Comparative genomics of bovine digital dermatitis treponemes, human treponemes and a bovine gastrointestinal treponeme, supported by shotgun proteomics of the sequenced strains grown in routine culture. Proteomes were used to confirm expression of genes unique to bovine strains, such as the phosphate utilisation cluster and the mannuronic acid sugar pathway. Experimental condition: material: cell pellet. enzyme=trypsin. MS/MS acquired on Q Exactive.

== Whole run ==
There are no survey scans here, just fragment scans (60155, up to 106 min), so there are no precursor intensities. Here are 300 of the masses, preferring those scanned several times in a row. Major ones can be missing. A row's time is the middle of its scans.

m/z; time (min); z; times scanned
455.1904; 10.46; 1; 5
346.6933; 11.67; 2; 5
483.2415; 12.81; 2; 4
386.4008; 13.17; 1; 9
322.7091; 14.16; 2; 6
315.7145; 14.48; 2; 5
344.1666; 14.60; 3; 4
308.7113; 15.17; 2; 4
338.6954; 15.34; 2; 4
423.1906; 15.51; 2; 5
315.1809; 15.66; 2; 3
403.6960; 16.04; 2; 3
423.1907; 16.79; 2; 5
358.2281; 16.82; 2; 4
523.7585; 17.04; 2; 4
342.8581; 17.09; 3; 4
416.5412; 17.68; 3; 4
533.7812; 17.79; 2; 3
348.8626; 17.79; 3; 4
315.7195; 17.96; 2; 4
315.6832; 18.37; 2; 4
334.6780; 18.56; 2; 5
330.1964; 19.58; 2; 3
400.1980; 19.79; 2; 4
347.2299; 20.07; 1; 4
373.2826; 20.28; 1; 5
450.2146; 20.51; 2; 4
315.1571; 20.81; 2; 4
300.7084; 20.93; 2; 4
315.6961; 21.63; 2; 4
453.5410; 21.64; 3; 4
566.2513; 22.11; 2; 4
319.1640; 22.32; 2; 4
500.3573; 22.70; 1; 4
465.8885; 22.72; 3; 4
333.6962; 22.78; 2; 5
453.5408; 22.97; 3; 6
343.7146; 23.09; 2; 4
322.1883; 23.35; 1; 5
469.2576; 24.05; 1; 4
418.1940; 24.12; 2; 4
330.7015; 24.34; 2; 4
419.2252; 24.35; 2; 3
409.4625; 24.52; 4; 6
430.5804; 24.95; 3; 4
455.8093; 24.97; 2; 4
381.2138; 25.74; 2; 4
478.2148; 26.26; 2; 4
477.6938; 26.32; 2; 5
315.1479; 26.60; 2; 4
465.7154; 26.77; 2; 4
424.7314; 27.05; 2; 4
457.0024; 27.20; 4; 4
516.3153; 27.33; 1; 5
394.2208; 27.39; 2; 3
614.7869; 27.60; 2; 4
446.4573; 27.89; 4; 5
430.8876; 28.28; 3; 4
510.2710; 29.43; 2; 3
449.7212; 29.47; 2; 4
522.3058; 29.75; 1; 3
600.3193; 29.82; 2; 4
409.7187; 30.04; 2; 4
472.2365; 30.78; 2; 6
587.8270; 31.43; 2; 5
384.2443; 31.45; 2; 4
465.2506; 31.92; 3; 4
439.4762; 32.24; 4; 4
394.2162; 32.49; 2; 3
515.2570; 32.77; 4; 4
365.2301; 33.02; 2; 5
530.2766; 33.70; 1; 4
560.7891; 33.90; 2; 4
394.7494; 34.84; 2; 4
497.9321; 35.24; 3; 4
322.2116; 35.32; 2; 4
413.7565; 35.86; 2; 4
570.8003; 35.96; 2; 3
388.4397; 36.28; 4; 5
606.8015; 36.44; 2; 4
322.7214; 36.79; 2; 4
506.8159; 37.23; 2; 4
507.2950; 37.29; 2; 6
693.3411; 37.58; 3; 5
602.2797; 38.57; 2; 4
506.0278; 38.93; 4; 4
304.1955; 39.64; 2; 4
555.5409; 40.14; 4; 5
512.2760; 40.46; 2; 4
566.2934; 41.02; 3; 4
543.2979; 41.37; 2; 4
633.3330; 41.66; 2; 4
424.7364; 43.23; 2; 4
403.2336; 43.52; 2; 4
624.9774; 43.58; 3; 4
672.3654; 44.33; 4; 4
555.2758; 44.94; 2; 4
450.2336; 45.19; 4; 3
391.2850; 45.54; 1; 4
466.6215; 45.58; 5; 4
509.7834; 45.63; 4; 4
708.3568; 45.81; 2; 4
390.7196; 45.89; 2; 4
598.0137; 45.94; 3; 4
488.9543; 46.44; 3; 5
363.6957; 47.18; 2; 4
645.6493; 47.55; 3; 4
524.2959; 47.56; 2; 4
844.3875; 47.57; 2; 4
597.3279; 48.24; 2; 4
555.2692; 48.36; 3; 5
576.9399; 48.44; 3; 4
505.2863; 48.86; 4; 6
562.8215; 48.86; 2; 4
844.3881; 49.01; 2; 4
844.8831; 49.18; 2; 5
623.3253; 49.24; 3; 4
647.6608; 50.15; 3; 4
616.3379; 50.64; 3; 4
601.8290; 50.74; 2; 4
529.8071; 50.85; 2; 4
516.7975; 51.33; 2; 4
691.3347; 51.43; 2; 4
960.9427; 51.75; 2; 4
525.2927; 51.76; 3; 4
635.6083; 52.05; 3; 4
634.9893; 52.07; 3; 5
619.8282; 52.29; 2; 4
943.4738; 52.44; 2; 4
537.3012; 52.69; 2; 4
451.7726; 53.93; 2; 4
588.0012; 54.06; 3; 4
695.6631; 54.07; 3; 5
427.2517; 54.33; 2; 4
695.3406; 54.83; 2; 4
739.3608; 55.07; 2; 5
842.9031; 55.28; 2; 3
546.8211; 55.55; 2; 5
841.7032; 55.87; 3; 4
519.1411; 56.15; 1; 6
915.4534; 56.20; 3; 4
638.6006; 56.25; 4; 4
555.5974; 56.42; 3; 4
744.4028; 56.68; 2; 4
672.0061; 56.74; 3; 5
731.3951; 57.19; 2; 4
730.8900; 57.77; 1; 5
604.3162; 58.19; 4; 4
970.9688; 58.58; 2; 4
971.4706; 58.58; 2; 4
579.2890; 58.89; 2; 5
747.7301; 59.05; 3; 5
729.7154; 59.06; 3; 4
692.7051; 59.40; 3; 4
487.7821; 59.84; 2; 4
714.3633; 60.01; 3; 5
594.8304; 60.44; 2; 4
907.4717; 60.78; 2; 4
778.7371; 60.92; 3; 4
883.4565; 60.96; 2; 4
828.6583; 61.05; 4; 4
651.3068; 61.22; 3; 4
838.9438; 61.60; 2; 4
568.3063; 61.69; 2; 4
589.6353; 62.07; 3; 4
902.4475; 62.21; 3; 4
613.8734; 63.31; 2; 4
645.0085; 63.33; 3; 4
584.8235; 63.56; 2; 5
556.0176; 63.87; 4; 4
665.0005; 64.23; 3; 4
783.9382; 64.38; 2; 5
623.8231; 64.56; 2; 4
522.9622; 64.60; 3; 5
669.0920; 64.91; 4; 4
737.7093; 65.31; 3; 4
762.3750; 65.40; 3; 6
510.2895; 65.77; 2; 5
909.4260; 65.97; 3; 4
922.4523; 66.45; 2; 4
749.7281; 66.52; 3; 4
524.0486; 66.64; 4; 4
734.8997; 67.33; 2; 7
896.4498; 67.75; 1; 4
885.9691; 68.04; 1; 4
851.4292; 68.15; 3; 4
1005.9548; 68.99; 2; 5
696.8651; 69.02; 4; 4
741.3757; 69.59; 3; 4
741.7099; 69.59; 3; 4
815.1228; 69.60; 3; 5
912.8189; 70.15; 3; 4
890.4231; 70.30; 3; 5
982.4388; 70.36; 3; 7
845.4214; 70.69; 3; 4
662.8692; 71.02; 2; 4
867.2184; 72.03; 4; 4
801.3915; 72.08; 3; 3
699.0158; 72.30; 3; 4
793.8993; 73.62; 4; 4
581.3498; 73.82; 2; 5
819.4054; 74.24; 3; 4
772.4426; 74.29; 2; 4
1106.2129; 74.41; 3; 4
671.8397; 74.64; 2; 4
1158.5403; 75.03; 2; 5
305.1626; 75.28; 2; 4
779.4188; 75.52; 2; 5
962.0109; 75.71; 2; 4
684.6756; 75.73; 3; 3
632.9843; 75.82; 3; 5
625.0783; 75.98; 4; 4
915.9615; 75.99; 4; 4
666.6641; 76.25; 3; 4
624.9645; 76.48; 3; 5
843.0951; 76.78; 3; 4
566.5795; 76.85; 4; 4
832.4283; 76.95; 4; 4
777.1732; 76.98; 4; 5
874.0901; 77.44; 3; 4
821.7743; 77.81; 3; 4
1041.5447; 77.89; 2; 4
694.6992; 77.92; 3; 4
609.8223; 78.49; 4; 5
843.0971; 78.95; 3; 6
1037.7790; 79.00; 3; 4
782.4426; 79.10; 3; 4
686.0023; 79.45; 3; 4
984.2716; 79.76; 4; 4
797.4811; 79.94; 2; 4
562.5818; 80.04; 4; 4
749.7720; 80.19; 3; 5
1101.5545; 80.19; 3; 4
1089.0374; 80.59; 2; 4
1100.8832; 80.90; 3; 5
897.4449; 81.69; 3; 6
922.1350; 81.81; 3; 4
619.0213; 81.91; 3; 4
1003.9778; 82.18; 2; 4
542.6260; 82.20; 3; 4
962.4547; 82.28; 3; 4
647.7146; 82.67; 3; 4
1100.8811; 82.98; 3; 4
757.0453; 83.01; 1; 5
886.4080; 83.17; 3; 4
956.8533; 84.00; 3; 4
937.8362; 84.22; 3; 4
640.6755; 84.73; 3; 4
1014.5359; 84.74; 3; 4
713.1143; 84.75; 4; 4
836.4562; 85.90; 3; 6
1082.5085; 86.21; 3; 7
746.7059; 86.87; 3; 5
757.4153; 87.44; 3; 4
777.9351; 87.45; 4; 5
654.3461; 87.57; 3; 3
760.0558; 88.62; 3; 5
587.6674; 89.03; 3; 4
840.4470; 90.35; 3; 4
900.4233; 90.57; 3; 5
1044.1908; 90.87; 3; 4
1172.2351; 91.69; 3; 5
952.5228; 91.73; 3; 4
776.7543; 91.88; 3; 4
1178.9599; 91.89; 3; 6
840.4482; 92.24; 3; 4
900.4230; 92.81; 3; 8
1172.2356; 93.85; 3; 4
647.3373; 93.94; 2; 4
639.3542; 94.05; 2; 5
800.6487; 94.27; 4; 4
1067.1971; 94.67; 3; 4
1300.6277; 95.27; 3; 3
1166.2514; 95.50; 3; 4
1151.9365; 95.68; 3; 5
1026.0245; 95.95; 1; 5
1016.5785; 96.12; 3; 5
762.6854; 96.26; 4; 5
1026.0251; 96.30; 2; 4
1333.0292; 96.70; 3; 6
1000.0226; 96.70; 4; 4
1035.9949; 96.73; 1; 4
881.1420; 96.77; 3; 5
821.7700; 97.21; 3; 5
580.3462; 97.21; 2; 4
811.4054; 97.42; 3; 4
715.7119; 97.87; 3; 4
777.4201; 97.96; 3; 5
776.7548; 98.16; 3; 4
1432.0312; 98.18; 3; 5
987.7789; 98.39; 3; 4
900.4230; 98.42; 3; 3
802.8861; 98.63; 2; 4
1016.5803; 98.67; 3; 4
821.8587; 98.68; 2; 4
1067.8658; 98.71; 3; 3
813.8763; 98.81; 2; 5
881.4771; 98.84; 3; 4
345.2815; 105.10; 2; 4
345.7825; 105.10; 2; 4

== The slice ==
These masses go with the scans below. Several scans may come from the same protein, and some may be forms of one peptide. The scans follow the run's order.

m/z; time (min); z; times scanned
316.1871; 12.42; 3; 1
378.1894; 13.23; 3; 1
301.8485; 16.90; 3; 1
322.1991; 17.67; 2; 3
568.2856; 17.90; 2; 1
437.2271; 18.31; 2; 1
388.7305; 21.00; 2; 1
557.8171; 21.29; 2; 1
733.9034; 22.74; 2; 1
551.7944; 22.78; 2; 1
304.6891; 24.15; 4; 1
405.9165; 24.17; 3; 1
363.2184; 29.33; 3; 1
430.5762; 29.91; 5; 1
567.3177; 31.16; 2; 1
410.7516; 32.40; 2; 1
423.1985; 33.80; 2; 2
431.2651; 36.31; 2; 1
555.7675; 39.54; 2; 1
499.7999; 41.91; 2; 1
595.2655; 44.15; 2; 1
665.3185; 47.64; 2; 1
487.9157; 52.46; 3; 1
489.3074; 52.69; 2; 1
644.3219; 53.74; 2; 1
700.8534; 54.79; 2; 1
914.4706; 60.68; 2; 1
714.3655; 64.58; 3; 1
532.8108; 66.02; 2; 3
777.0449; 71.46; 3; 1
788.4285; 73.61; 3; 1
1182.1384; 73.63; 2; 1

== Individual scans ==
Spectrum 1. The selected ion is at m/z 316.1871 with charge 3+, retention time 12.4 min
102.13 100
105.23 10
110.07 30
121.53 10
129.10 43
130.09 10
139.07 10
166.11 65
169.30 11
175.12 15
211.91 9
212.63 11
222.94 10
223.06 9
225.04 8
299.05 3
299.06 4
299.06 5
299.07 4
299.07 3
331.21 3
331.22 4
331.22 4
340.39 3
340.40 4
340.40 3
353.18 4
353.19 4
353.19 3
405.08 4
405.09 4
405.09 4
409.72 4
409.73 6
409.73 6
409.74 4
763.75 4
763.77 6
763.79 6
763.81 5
What each peak is: 166.11 [y2²⁺], 175.12 [y1], 409.73 [y7²⁺], 353.19 [y6²⁺], 331.22 [y2]
Proposed sequence: KLSTADRR
Est. probability: 0.98

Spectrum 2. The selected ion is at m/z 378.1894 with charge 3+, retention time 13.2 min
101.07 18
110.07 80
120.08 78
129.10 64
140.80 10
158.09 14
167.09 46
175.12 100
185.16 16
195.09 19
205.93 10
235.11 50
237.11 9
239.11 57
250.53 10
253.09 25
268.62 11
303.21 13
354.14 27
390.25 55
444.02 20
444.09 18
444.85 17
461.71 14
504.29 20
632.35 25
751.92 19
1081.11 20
What each peak is: 175.12 [y1], 110.07 [immonium H], 120.08 [immonium F], 239.11 [b2], 390.25 [y3], 354.14 [b3], 632.35 [y5], 253.09 [int HD], 504.29 [y4], 101.07 [immonium Q], 158.09 [y1-NH3], 303.21 [y2]
Proposed sequence: THDFQNSKR
Est. probability: 0.99

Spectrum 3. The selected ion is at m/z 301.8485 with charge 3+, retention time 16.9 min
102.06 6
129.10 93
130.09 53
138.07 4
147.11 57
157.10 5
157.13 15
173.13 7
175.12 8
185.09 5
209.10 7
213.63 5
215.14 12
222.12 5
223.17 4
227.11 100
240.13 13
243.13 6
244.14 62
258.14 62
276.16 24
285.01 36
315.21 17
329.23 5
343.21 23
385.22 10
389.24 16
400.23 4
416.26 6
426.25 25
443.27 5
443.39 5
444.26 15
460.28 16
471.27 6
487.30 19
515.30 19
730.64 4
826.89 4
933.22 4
What each peak is: 227.11 [b2-NH3], 129.10 [y1-H2O], 244.14 [b2], 258.14 [y2-H2O], 147.11 [y1], 130.09 [y1-NH3], 426.25 [b4-H2O], 276.16 [y2], 343.21 [b3], 515.30 [b5], 487.30 [a5], 315.21 [a3], 389.24 [y3], 460.28 [y4], 444.26 [b4], 215.14 [int IE-CO], 416.26 [a4], 102.06 [immonium E], 243.13 [int IE], 213.63 [b4-H2O²⁺]
Proposed sequence: SRVTAIEK
Est. probability: 0.95

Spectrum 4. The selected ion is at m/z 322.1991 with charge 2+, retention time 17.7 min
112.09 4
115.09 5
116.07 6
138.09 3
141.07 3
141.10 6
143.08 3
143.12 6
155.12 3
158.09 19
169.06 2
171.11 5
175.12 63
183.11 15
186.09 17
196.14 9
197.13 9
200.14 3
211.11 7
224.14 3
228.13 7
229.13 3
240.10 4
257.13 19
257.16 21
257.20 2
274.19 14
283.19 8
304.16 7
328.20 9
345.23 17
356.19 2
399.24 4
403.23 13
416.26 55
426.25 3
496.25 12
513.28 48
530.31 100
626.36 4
What each peak is: none made
Proposed sequence: none found

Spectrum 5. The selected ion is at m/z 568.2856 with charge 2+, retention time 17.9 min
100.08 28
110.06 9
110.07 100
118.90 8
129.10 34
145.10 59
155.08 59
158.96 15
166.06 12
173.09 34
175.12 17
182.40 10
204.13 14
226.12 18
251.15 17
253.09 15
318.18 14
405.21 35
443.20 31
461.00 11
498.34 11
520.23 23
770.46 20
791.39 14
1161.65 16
What each peak is: 155.08 [b2-H2O], 145.10 [a2], 405.21 [y4], 173.09 [b2], 129.10 [y1-H2O], 520.23 [y5], 226.12 [b3-H2O], 791.39 [y8], 318.18 [y3], 204.13 [y2]
Proposed sequence: ATATGTIDSNGK
Est. probability: 0.99

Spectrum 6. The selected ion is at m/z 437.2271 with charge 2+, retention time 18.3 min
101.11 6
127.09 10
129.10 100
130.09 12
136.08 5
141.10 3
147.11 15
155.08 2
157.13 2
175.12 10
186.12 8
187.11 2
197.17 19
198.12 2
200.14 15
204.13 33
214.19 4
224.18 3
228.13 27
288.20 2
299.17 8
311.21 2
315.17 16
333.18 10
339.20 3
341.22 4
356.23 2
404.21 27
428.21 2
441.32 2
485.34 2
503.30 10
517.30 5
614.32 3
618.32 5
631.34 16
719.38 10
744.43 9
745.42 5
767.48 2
What each peak is: 228.13 [a3], 719.38 [y6], 503.30 [y4], 127.09 [a2], 175.12 [y1], 618.32 [y5], 288.20 [y2], 155.08 [b2]
Proposed sequence: GPTDSQIR
Est. probability: 0.99
Another precursor seems to contribute: KINIAEGK, charge 2, m/z 436.77; its peaks: 147.11 [y1], 204.13 [y2], 333.18 [y3], 356.23 [b3], 404.21 [y4], 517.30 [y5], 631.34 [y6], 744.43 [y7]

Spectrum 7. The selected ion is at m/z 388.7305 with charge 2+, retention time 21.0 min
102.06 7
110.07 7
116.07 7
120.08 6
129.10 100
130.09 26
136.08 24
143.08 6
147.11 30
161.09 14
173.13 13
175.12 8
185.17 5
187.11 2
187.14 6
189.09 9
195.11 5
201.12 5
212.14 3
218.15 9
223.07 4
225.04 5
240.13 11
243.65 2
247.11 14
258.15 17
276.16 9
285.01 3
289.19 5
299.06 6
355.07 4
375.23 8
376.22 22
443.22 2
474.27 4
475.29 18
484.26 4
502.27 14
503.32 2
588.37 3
What each peak is: 129.10 [y1-H2O], 147.11 [y1], 130.09 [y1-NH3], 376.22 [y4], 475.29 [y5], 258.15 [int VSA], 161.09 [a2], 240.13 [int VSA-H2O], 218.15 [y2], 189.09 [b2], 201.12 [y2-NH3], 289.19 [y3], 588.37 [y6]
Proposed sequence: TSIVSAAK
Est. probability: 0.99

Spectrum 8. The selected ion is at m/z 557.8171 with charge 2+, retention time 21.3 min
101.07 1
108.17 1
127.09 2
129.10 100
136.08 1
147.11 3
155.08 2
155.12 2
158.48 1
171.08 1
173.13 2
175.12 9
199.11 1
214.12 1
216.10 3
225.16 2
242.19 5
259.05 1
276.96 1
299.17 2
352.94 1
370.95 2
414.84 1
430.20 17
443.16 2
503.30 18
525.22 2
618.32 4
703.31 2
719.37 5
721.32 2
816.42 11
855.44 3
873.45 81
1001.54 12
Compared with scan 6, the neutral mass is about 241.18 Da heavier. The peaks in common include that scan's y1, y4, y5 and y6.
What each peak is: 873.45 [y8], 503.30 [y4], 1001.54 [y9], 816.42 [y7], 175.12 [y1], 719.37 [y6], 242.19 [b2], 618.32 [y5], 216.10 [int SQ], 855.44 [y8-H2O], 155.08 [int GP], 127.09 [int GP-CO], 225.16 [b2-NH3], 101.07 [immonium Q]
Proposed sequence: LKGPTDSQIR
Est. probability: 0.99

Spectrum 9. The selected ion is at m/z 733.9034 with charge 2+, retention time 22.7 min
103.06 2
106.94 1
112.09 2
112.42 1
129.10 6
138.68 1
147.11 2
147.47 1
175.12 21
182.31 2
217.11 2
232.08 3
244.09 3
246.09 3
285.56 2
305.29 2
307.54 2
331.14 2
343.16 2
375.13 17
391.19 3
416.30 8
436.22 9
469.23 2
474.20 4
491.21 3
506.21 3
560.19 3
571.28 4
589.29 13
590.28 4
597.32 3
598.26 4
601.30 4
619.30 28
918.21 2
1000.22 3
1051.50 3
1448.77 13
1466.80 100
What each peak is: none made
Proposed sequence: unassigned

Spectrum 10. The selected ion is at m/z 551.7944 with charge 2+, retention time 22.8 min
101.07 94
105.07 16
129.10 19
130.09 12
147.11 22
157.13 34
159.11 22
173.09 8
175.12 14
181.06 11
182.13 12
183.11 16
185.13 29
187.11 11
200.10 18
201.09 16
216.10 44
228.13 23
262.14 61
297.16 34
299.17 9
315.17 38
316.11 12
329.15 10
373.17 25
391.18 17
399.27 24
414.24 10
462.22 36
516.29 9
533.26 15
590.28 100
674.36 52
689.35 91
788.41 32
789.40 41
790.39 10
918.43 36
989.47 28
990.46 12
What each peak is: 590.28 [y6], 689.35 [y7], 262.14 [y2], 216.10 [int SQ], 315.17 [b3], 462.22 [y4], 297.16 [b3-H2O], 788.41 [y8], 373.17 [y3-H2O], 228.13 [int QV], 147.11 [y1], 159.11 [a2], 129.10 [y1-H2O], 200.10 [int GAA], 391.18 [y3], 201.09 [int AE], 533.26 [y5], 316.11 [int AED], 130.09 [y1-NH3], 187.11 [b2], 414.24 [b4], 329.15 [int GAAE], 299.17 [int VGAA], 173.09 [int AE-CO]
Proposed sequence: VSQVVGAAEDK
Est. probability: 0.99
Another precursor seems to contribute: IAEDGTNNIR, charge 2, m/z 551.78; its peaks: 175.12 [y1], 185.13 [b2], 516.29 [y4], 674.36 [y6], 918.43 [y8], 989.47 [y9]

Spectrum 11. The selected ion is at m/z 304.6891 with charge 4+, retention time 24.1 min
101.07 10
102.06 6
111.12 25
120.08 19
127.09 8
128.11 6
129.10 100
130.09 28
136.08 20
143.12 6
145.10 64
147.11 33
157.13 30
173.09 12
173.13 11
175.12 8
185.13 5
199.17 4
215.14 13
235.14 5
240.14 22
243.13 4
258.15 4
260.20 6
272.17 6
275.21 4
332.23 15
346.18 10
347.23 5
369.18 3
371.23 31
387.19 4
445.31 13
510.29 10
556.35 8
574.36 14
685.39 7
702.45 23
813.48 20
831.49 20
What each peak is: 129.10 [y1-H2O], 147.11 [y1], 130.09 [y1-NH3], 702.45 [y6], 813.48 [y7-H2O], 831.49 [y7], 332.23 [y3], 574.36 [y5], 445.31 [y4], 173.13 [a2], 556.35 [y5-H2O], 102.06 [immonium E], 387.19 [int EKE], 275.21 [y2], 369.18 [int EKE-H2O]
Proposed sequence: VTAIEKELGKK
Est. probability: 0.99

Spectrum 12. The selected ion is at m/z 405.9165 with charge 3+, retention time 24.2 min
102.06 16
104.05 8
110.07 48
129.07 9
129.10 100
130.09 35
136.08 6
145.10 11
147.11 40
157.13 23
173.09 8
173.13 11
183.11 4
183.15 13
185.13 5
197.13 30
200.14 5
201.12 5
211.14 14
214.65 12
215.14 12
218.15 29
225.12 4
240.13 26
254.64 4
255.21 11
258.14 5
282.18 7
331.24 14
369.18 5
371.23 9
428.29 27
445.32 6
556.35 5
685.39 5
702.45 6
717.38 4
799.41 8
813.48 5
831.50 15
The same neutral mass as scan 11, at another charge and at about the same time. Recurring here: that scan's y1, y4, y6 and y7.
What each peak is: 129.10 [y1-H2O], 147.11 [y1], 130.09 [y1-NH3], 428.29 [y4-NH3], 102.06 [immonium E], 831.50 [y7], 214.65 [y4-NH3²⁺], 173.13 [a2], 371.23 [int IEK], 702.45 [y6], 445.32 [y4], 556.35 [y5-H2O], 201.12 [b2], 813.48 [y7-H2O], 183.11 [b2-H2O]
Proposed sequence: VTAIEKELGKK
Est. probability: 0.99

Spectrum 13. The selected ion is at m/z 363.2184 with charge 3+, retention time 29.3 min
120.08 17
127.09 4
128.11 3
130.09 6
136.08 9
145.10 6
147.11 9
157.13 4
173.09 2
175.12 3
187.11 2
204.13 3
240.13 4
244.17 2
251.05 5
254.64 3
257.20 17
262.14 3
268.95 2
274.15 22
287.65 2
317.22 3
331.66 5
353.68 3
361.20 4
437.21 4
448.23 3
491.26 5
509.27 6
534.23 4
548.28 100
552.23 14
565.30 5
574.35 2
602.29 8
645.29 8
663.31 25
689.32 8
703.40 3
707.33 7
Relative to scan 11, this peptide measures about 128.09 Da lighter. The peaks in common include that scan's y1. Shifted by that mass: that scan's y3 to 204.13 (y2 here), y4 to 317.22 (y3 here), y6 to 574.35 (y5 here), y7 to 703.40 (y6 here).
What each peak is: 147.11 [y1], 130.09 [y1-NH3], 204.13 [y2], 317.22 [y3], 703.40 [y6], 574.35 [y5], 187.11 [y2-NH3], 244.17 [a3]
Proposed sequence: VTAIEKELGK
Est. probability: 0.90

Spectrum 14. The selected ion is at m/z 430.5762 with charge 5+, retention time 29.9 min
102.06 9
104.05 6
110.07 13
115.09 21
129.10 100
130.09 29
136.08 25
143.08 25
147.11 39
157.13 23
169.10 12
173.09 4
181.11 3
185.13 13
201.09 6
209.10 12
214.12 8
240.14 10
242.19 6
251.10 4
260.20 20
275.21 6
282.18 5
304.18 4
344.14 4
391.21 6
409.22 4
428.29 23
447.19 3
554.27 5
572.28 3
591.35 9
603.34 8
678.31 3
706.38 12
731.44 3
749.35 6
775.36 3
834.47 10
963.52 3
What each peak is: none made
Proposed sequence: unassigned
Some peaks fit a peptide that may have been co-isolated: IAAAEKDYPALK, charge 3, m/z 430.58; its peaks: 147.11 [y1], 185.13 [b2], 260.20 [y2], 428.29 [y4], 591.35 [y5], 706.38 [y6], 834.47 [y7], 963.52 [y8]

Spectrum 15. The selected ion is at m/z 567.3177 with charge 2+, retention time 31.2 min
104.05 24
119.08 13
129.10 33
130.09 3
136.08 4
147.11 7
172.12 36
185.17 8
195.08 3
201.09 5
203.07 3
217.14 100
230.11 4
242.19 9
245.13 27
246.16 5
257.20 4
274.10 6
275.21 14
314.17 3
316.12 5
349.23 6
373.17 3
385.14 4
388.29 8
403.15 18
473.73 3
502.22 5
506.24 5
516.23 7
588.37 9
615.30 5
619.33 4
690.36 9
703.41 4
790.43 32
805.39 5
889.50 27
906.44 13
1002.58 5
What each peak is: 217.14 [a2], 129.10 [y1-H2O], 790.43 [y7], 889.50 [y8], 245.13 [b2], 104.05 [immonium M], 403.15 [int SDAE], 275.21 [y2], 242.19 [int LK], 588.37 [y5], 388.29 [y3], 147.11 [y1], 274.10 [int SDA], 201.09 [int AE], 316.12 [int DAE], 1002.58 [y9], 703.41 [y6], 257.20 [y2-H2O], 130.09 [y1-NH3], 203.07 [int SD], 314.17 [int AEL], 373.17 [int VSDA]
Proposed sequence: MLVSDAELKK
Est. probability: 0.99
Another precursor seems to contribute: TQTDAIMEAR, charge 2, m/z 568.28; its peaks: 230.11 [b2], 246.16 [y2], 506.24 [y4], 619.33 [y5], 690.36 [y6], 805.39 [y7], 906.44 [y8]

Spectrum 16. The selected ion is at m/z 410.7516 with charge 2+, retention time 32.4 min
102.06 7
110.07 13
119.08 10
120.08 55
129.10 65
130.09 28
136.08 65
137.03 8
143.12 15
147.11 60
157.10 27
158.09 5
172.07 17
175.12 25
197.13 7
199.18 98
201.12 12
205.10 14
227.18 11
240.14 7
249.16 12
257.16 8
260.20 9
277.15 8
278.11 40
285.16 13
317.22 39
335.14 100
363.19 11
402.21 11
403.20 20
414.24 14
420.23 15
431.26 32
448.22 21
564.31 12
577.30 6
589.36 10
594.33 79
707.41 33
What each peak is: 335.14 [int YNG], 199.18 [a2], 594.33 [y5], 136.08 [immonium Y], 129.10 [y1-H2O], 147.11 [y1], 278.11 [int YN], 317.22 [y3], 707.41 [y6], 431.26 [y4], 130.09 [y1-NH3], 448.22 [int IYNG], 172.07 [int NG], 414.24 [y4-NH3], 285.16 [int NGI], 249.16 [int IY-CO], 227.18 [b2], 260.20 [y2], 277.15 [int IY], 577.30 [y5-NH3]
Proposed sequence: IIYNGIK
Est. probability: 0.98

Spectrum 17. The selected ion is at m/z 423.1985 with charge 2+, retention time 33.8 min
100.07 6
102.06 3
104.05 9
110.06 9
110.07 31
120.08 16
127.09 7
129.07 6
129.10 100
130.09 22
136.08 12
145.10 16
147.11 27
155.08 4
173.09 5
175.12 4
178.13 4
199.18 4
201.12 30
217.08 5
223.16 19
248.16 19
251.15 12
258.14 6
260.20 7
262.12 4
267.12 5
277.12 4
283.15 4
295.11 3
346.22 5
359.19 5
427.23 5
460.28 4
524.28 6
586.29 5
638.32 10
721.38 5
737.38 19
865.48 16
What each peak is: 129.10 [y1-H2O], 147.11 [y1], 130.09 [y1-NH3], 120.08 [immonium F], 136.08 [immonium Y], 104.05 [immonium M], 129.07 [b2], 258.14 [y2-H2O], 586.29 [y4], 102.06 [immonium E]
Proposed sequence: GAMYFEK
Est. probability: 0.90
Another precursor seems to contribute: ATDIKVNFETK, charge 3, m/z 422.56; its peaks: 173.09 [b2], 248.16 [y2], 524.28 [y4], 638.32 [y5], 737.38 [y6], 865.48 [y7]

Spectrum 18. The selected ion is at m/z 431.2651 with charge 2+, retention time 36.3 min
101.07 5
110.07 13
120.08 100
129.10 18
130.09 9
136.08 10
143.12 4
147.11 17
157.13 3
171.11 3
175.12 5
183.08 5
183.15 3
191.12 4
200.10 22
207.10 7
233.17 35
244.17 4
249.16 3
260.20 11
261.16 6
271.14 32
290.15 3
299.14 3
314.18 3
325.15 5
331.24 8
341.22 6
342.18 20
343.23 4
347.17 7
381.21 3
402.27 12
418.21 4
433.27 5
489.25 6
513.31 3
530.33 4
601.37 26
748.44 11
What each peak is: 120.08 [immonium F], 233.17 [a2], 271.14 [int AQA], 601.37 [y6], 200.10 [int AQ], 342.18 [int AQAA], 129.10 [y1-H2O], 147.11 [y1], 402.27 [y4], 748.44 [y7], 260.20 [y2], 130.09 [y1-NH3], 331.24 [y3], 347.17 [int FAQ], 261.16 [b2], 101.07 [immonium Q], 418.21 [int FAQA], 530.33 [y5], 513.31 [y5-NH3]
Proposed sequence: LFAQAAIK
Est. probability: 0.99

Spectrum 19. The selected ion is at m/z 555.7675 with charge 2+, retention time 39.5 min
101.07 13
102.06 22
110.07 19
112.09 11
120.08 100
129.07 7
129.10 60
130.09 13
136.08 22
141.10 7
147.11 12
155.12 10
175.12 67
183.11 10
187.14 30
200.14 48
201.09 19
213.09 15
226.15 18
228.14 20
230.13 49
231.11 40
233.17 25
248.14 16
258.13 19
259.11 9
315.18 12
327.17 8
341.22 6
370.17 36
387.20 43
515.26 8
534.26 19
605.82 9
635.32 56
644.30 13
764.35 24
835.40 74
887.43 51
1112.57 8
What each peak is: 120.08 [immonium F], 835.40 [y7], 175.12 [y1], 635.32 [y5], 387.20 [y3], 370.17 [y3-NH3], 764.35 [y6], 102.06 [immonium E], 201.09 [int AE], 534.26 [y4], 258.13 [b2-H2O], 248.14 [a2], 213.09 [int PD], 101.07 [a1], 112.09 [immonium R-NH3], 259.11 [b2-NH3]
Proposed sequence: QFAETFPDR
Est. probability: 0.99

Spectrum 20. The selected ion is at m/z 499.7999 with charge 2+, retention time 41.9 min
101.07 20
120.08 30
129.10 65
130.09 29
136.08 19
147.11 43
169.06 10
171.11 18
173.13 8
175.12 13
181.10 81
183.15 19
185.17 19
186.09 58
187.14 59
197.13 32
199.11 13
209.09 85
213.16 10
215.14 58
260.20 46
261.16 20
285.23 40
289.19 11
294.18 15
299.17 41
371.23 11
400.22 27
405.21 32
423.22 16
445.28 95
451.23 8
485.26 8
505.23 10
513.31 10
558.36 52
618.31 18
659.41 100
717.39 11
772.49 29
What each peak is: 659.41 [y6], 445.28 [y4], 209.09 [b2-H2O], 129.10 [y1-H2O], 187.14 [int IT-CO], 215.14 [int IT], 186.09 [int GQ], 558.36 [y5], 260.20 [y2], 147.11 [y1], 299.17 [int LGQ], 197.13 [int IT-H2O], 772.49 [y7], 130.09 [y1-NH3], 400.22 [int TLGQ], 101.07 [immonium Q], 171.11 [int LG], 423.22 [b4-H2O], 199.11 [a2], 371.23 [y3-NH3]
Proposed sequence: EPITLGQIK
Est. probability: 0.99

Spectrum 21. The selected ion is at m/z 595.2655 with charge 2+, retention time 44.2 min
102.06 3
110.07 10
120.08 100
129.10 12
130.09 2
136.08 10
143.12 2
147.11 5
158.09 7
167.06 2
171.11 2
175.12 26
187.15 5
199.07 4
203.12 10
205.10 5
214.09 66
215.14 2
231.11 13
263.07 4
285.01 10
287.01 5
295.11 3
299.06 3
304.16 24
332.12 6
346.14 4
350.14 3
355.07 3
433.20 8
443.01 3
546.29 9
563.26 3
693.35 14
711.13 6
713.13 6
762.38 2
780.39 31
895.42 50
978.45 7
What each peak is: 120.08 [immonium F], 895.42 [y7], 780.39 [y6], 175.12 [y1], 304.16 [y2], 693.35 [y5], 231.11 [b2-CH4SO], 546.29 [y4], 433.20 [y3], 978.45 [y8-CH4SO], 158.09 [y1-NH3], 332.12 [int DSF-H2O], 346.14 [b3-CH4SO], 263.07 [int M[Oxidation]D], 563.26 [prec-CH4SO²⁺], 295.11 [b2], 350.14 [int DSF], 102.06 [immonium E], 762.38 [y6-H2O]
Proposed sequence: FM[Oxidation]DSFIEER
Est. probability: 0.99

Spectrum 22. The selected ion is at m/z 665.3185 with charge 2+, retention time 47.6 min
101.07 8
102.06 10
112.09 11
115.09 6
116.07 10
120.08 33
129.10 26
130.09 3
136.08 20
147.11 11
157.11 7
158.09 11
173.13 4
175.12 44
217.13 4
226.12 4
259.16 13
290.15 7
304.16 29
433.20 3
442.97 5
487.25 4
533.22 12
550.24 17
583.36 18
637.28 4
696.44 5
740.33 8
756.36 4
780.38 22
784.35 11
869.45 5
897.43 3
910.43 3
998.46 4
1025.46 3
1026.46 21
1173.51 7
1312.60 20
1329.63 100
Compared with scan 21, the neutral mass is about 140.11 Da heavier. Shared peaks include scan 21's y1, y2, y3 and y6.
What each peak is: 1329.63 [prec], 175.12 [y1], 120.08 [immonium F], 304.16 [y2], 780.38 [y6], 550.24 [b4], 533.22 [b4-NH3], 784.35 [b6], 158.09 [y1-NH3], 112.09 [immonium R-NH3], 102.06 [immonium E], 157.11 [y1-H2O], 756.36 [a6], 637.28 [b5], 433.20 [y3], 897.43 [b7]
Proposed sequence: RFMDSFIEER
Est. probability: 0.99

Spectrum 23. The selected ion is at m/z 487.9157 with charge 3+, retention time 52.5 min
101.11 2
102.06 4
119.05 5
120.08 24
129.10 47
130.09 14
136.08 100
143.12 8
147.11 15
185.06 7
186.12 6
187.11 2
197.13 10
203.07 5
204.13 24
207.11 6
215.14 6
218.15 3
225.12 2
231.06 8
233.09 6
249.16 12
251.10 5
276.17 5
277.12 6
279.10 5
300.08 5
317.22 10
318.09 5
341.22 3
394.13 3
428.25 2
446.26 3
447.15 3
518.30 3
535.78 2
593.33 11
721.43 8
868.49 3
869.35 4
What each peak is: 136.08 [immonium Y], 129.10 [y1-H2O], 204.13 [y2], 120.08 [immonium F], 147.11 [y1], 130.09 [y1-NH3], 249.16 [a2], 593.33 [y5], 317.22 [y3], 231.06 [int DD], 721.43 [y6], 185.06 [int DS-H2O], 277.12 [int FE], 186.12 [y2-H2O], 300.08 [int DDS-H2O], 251.10 [int YD-CO], 203.07 [int DS], 279.10 [int YD], 276.17 [int FK], 318.09 [int DDS], 102.06 [immonium E], 518.30 [int KFEI], 446.26 [y4], 394.13 [int YDD], 868.49 [y7], 428.25 [y4-H2O], 535.78 [y9²⁺], 187.11 [y2-NH3], 101.11 [immonium K]
Proposed sequence: LYDDSFKFEIGK
Est. probability: 0.99

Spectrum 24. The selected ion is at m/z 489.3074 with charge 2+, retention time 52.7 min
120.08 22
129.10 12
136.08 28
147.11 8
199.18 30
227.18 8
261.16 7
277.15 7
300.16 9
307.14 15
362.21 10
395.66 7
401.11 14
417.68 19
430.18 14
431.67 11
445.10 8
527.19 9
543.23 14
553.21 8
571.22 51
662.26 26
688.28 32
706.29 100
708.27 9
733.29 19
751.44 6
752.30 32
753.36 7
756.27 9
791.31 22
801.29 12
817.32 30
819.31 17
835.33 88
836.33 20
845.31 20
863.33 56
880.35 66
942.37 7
What each peak is: 199.18 [a2], 136.08 [immonium Y], 129.10 [y1-H2O], 362.21 [y4], 227.18 [b2], 147.11 [y1], 261.16 [y3], 751.44 [y7]
Proposed sequence: LLYLITGGK
Est. probability: 0.90

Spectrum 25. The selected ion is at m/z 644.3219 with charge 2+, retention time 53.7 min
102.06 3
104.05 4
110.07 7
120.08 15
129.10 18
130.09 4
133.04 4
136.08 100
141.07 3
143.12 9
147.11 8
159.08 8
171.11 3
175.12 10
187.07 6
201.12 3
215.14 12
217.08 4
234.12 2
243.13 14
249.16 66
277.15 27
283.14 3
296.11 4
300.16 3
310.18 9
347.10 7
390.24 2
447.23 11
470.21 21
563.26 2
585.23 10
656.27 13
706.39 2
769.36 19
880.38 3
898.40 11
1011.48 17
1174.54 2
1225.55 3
What each peak is: 136.08 [immonium Y], 249.16 [a2], 277.15 [b2], 470.21 [y3], 769.36 [y6], 129.10 [y1-H2O], 1011.48 [y8], 243.13 [int LE], 656.27 [y5], 215.14 [int LE-CO], 898.40 [y7], 585.23 [y4], 310.18 [y2], 147.11 [y1], 159.08 [int AD-CO], 347.10 [int ADC[Carbamidomethyl]], 187.07 [int AD], 133.04 [immonium C(cam)], 130.09 [y1-NH3], 300.16 [int LAD], 880.38 [y7-H2O], 102.06 [immonium E], 390.24 [b3], 1174.54 [y9]
Proposed sequence: IYLELADC[Carbamidomethyl]YK
Est. probability: 0.99

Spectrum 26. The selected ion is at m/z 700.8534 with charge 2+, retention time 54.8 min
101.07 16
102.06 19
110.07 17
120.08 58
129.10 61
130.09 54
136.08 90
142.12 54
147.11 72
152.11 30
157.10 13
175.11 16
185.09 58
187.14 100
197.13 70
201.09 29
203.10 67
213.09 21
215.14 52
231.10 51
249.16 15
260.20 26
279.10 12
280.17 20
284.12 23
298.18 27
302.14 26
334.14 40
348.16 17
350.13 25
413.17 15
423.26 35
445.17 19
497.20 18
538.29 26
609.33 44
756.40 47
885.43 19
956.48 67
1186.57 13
What each peak is: 187.14 [a2], 136.08 [immonium Y], 147.11 [y1], 197.13 [b2-H2O], 956.48 [y8], 203.10 [int TT], 129.10 [y1-H2O], 120.08 [immonium F], 185.09 [int TT-H2O], 130.09 [y1-NH3], 215.14 [b2], 231.10 [int TE], 756.40 [y6], 609.33 [y5], 334.14 [int FAD], 423.26 [y3], 201.09 [int EA], 298.18 [b3-H2O], 538.29 [y4], 260.20 [y2], 302.14 [int TEA], 350.13 [int ADY], 284.12 [int TEA-H2O], 213.09 [int TE-H2O], 102.06 [immonium E], 885.43 [y7], 497.20 [int FADY], 348.16 [int AEF], 175.11 [int TT-CO], 1186.57 [y10], 279.10 [int DY]
Proposed sequence: LTTEAEFADYIK
Est. probability: 0.99

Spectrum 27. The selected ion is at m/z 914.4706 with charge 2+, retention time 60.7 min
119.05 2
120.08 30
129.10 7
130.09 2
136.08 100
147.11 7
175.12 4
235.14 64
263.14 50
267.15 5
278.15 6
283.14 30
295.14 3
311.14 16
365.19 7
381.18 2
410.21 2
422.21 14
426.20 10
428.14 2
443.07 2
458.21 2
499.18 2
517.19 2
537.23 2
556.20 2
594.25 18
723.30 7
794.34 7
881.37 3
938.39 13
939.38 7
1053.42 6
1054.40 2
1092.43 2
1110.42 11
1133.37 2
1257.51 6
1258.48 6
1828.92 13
What each peak is: none made
Proposed sequence: no peptide assigned

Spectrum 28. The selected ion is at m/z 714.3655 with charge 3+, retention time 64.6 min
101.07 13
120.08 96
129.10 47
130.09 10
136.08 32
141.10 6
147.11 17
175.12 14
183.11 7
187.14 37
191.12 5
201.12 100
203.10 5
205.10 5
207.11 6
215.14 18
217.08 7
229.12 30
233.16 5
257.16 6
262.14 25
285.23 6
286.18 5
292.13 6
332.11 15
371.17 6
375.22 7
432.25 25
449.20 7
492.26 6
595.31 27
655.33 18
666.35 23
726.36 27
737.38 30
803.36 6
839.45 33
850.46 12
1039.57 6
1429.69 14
What each peak is: 201.12 [a2], 120.08 [immonium F], 129.10 [y1-H2O], 136.08 [immonium Y], 737.38 [y7], 229.12 [b2], 595.31 [y5], 432.25 [y4], 262.14 [y2], 666.35 [y6], 147.11 [y1], 101.07 [immonium Q], 850.46 [y8], 130.09 [y1-NH3], 449.20 [int YGLD], 375.22 [y3], 292.13 [int AYG], 205.10 [int FG]
Proposed sequence: DLFGQSGSKEELLAAYGLDK
Est. probability: 0.90

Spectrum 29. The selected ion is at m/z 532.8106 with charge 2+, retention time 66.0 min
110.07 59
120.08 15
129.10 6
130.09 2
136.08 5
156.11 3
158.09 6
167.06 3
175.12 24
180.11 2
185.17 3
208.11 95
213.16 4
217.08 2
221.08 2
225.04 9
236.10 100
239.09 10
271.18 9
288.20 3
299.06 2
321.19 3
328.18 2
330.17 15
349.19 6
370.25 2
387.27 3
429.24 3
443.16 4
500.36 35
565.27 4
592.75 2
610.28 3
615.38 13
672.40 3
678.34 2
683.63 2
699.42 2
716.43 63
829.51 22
What each peak is: 500.36 [y4], 175.12 [y1], 120.08 [immonium F], 615.38 [y5], 158.09 [y1-NH3], 565.27 [b5], 387.27 [y3], 678.34 [b6], 370.25 [y3-NH3]
Proposed sequence: SSKFDLIVR
Est. probability: 0.95

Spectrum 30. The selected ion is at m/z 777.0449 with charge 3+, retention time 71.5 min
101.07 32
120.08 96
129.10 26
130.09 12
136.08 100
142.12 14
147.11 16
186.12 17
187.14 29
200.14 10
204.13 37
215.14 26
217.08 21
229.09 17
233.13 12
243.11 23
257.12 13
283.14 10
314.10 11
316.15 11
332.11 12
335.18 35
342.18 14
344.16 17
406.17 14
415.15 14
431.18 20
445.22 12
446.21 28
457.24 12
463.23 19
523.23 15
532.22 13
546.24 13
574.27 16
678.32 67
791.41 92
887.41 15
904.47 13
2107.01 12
What each peak is: 136.08 [immonium Y], 120.08 [immonium F], 791.41 [y7], 678.32 [y6], 204.13 [y2], 335.18 [y3], 101.07 [immonium Q], 187.14 [a2], 446.21 [y4-NH3], 215.14 [b2], 129.10 [y1-H2O], 243.11 [int NQ], 217.08 [int TD], 431.18 [int DSEV], 463.23 [y4], 344.16 [int SQQ], 186.12 [y2-H2O], 229.09 [int NN], 147.11 [y1], 574.27 [y5-NH3], 887.41 [b8], 406.17 [int NQY], 342.18 [int VNQ], 546.24 [b5], 257.12 [int QQ], 130.09 [y1-NH3], 332.11 [int DSE], 457.24 [int LSQQ], 445.22 [y4-H2O], 314.10 [int DSE-H2O], 316.15 [int SEV]
Proposed sequence: ITDSEVNQYFNNILSQQMGK
Est. probability: 0.90

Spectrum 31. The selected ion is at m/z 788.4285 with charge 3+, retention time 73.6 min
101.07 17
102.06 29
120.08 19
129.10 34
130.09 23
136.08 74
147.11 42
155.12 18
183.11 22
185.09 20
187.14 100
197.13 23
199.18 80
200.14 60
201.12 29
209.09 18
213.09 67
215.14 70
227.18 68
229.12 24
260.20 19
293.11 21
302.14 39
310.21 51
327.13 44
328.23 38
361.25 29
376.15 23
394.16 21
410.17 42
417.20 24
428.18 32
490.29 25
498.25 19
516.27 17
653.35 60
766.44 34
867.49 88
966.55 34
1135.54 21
What each peak is: 187.14 [int LT-CO], 867.49 [y7], 199.18 [a2], 136.08 [immonium Y], 215.14 [int LT], 227.18 [b2], 213.09 [int PD], 653.35 [y5], 310.21 [b3-H2O], 327.13 [int PDN], 147.11 [y1], 302.14 [int SDV], 328.23 [b3], 129.10 [y1-H2O], 766.44 [y6], 966.55 [y8], 428.18 [int PDNT], 102.06 [immonium E], 361.25 [y3], 201.12 [int LS], 490.29 [y4], 229.12 [int VE], 417.20 [int TLSD], 197.13 [int LT-H2O], 376.15 [int YET-H2O], 130.09 [y1-NH3], 183.11 [int LS-H2O], 293.11 [int YE], 394.16 [int YET], 185.09 [int PD-CO], 260.20 [y2]
Proposed sequence: ILTLSDVVEPDNTVTLYETIK
Est. probability: 0.99

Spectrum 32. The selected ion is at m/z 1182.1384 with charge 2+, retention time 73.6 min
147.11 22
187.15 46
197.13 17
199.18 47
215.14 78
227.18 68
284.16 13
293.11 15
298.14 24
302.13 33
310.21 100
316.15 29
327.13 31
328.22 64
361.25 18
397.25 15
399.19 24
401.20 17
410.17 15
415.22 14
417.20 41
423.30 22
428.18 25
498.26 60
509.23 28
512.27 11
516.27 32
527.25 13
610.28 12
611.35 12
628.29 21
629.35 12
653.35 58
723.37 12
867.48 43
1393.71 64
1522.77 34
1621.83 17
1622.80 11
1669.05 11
Same neutral mass as scan 31, at another charge and at about the same time. The peaks in common include that scan's b2, b3, y1, y3, y5 and y7.
What each peak is: 310.21 [b3-H2O], 215.14 [int LT], 227.18 [b2], 1393.71 [y12], 328.22 [b3], 653.35 [y5], 199.18 [a2], 187.15 [int LT-CO], 867.48 [y7], 417.20 [int TLSD], 1522.77 [y13], 302.13 [int SDV], 327.13 [int PDN], 316.15 [int LSD], 428.18 [int PDNT], 298.14 [int LSD-H2O], 423.30 [b4-H2O], 147.11 [y1], 628.29 [int PDNTVT], 361.25 [y3], 197.13 [int LT-H2O], 401.20 [int SDVV], 1621.83 [y14], 293.11 [int YE], 415.22 [int LSDV], 527.25 [int PDNTV]
Proposed sequence: ILTLSDVVEPDNTVTLYETIK
Est. probability: 0.90

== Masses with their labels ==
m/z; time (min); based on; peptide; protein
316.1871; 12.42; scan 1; KLSTADRR; tpn39b
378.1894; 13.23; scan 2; THDFQNSKR; Tetratricopeptide repeat protein (A0A0B7GSI5)
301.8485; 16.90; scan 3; SRVTAIEK; tpn39b
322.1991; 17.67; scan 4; unlabelled; -
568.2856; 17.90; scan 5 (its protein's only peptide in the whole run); ATATGTIDSNGK; Lipoprotein (A0A0B7GQY9) (rests on one peptide)
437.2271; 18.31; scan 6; GPTDSQIR; tpn39b
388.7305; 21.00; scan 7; TSIVSAAK; Transketolase family protein (A0AAE6IVD1)
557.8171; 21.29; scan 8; LKGPTDSQIR; tpn39b
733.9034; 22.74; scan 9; unlabelled; -
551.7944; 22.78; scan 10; VSQVVGAAEDK; gcdB
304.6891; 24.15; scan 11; VTAIEKELGKK; tpn39b
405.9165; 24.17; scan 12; VTAIEKELGKK; tpn39b
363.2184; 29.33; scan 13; VTAIEKELGK; tpn39b
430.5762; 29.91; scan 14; unlabelled; -
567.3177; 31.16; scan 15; MLVSDAELKK; tpn39b
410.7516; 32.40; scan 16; IIYNGIK; gcdB
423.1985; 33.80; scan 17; GAMYFEK; Tetratricopeptide repeat protein (A0A0B7GSI5)
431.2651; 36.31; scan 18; LFAQAAIK; tpn39b
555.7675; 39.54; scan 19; QFAETFPDR; Transketolase family protein (A0AAE6IVD1)
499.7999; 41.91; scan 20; EPITLGQIK; tpn39b
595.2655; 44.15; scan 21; FM[Oxidation]DSFIEER; tpn39b
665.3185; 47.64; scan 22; RFMDSFIEER; tpn39b
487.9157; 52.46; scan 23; LYDDSFKFEIGK; Transketolase family protein (A0AAE6IVD1)
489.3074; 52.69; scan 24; LLYLITGGK; gcdB
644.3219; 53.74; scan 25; IYLELADC[Carbamidomethyl]YK; Tetratricopeptide repeat protein (A0A0B7GSI5)
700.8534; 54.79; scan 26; LTTEAEFADYIK; tpn39b
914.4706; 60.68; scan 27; unlabelled; -
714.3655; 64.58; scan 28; DLFGQSGSKEELLAAYGLDK; Transketolase family protein (A0AAE6IVD1)
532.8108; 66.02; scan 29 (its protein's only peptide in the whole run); SSKFDLIVR; Ribosomal RNA small subunit methyltransferase E (A0A7W8GAR3) (rests on one peptide)
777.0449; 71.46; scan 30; ITDSEVNQYFNNILSQQMGK; tpn39b
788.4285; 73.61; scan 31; ILTLSDVVEPDNTVTLYETIK; tpn39b
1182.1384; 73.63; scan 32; ILTLSDVVEPDNTVTLYETIK; tpn39b

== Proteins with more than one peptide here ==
- Scans 1, 3, 6, 8, 11, 12, 13, 15, 18, 20, 21, 22, 26, 30, 31 and 32: 14 peptides of Basic membrane protein (tpn39b, A0A0B7GTT8, Treponema phagedenis). These scans cover residues 36-82, 87-118, 165-174, 297-317 and 348-357 of its 361 residues.
- Scans 2, 17 and 25: 3 peptides of Tetratricopeptide repeat protein (FUT82_09805, A0A0B7GSI5, Treponema phagedenis). These scans cover residues 152-160, 228-234 and 346-355 of its 390 residues.
- Scans 7, 19, 23 and 28: 4 peptides of Transketolase family protein (FUT82_14180, A0AAE6IVD1, Treponema phagedenis). These scans cover residues 40-48, 171-182 and 279-306 of its 313 residues.
- Scans 10, 16 and 24: 3 peptides of Glutaconyl-CoA decarboxylase subunit beta (gcdB, A0A0B7GWC4, Treponema phagedenis). These scans cover residues 79-85, 311-319 and 338-348 of its 380 residues.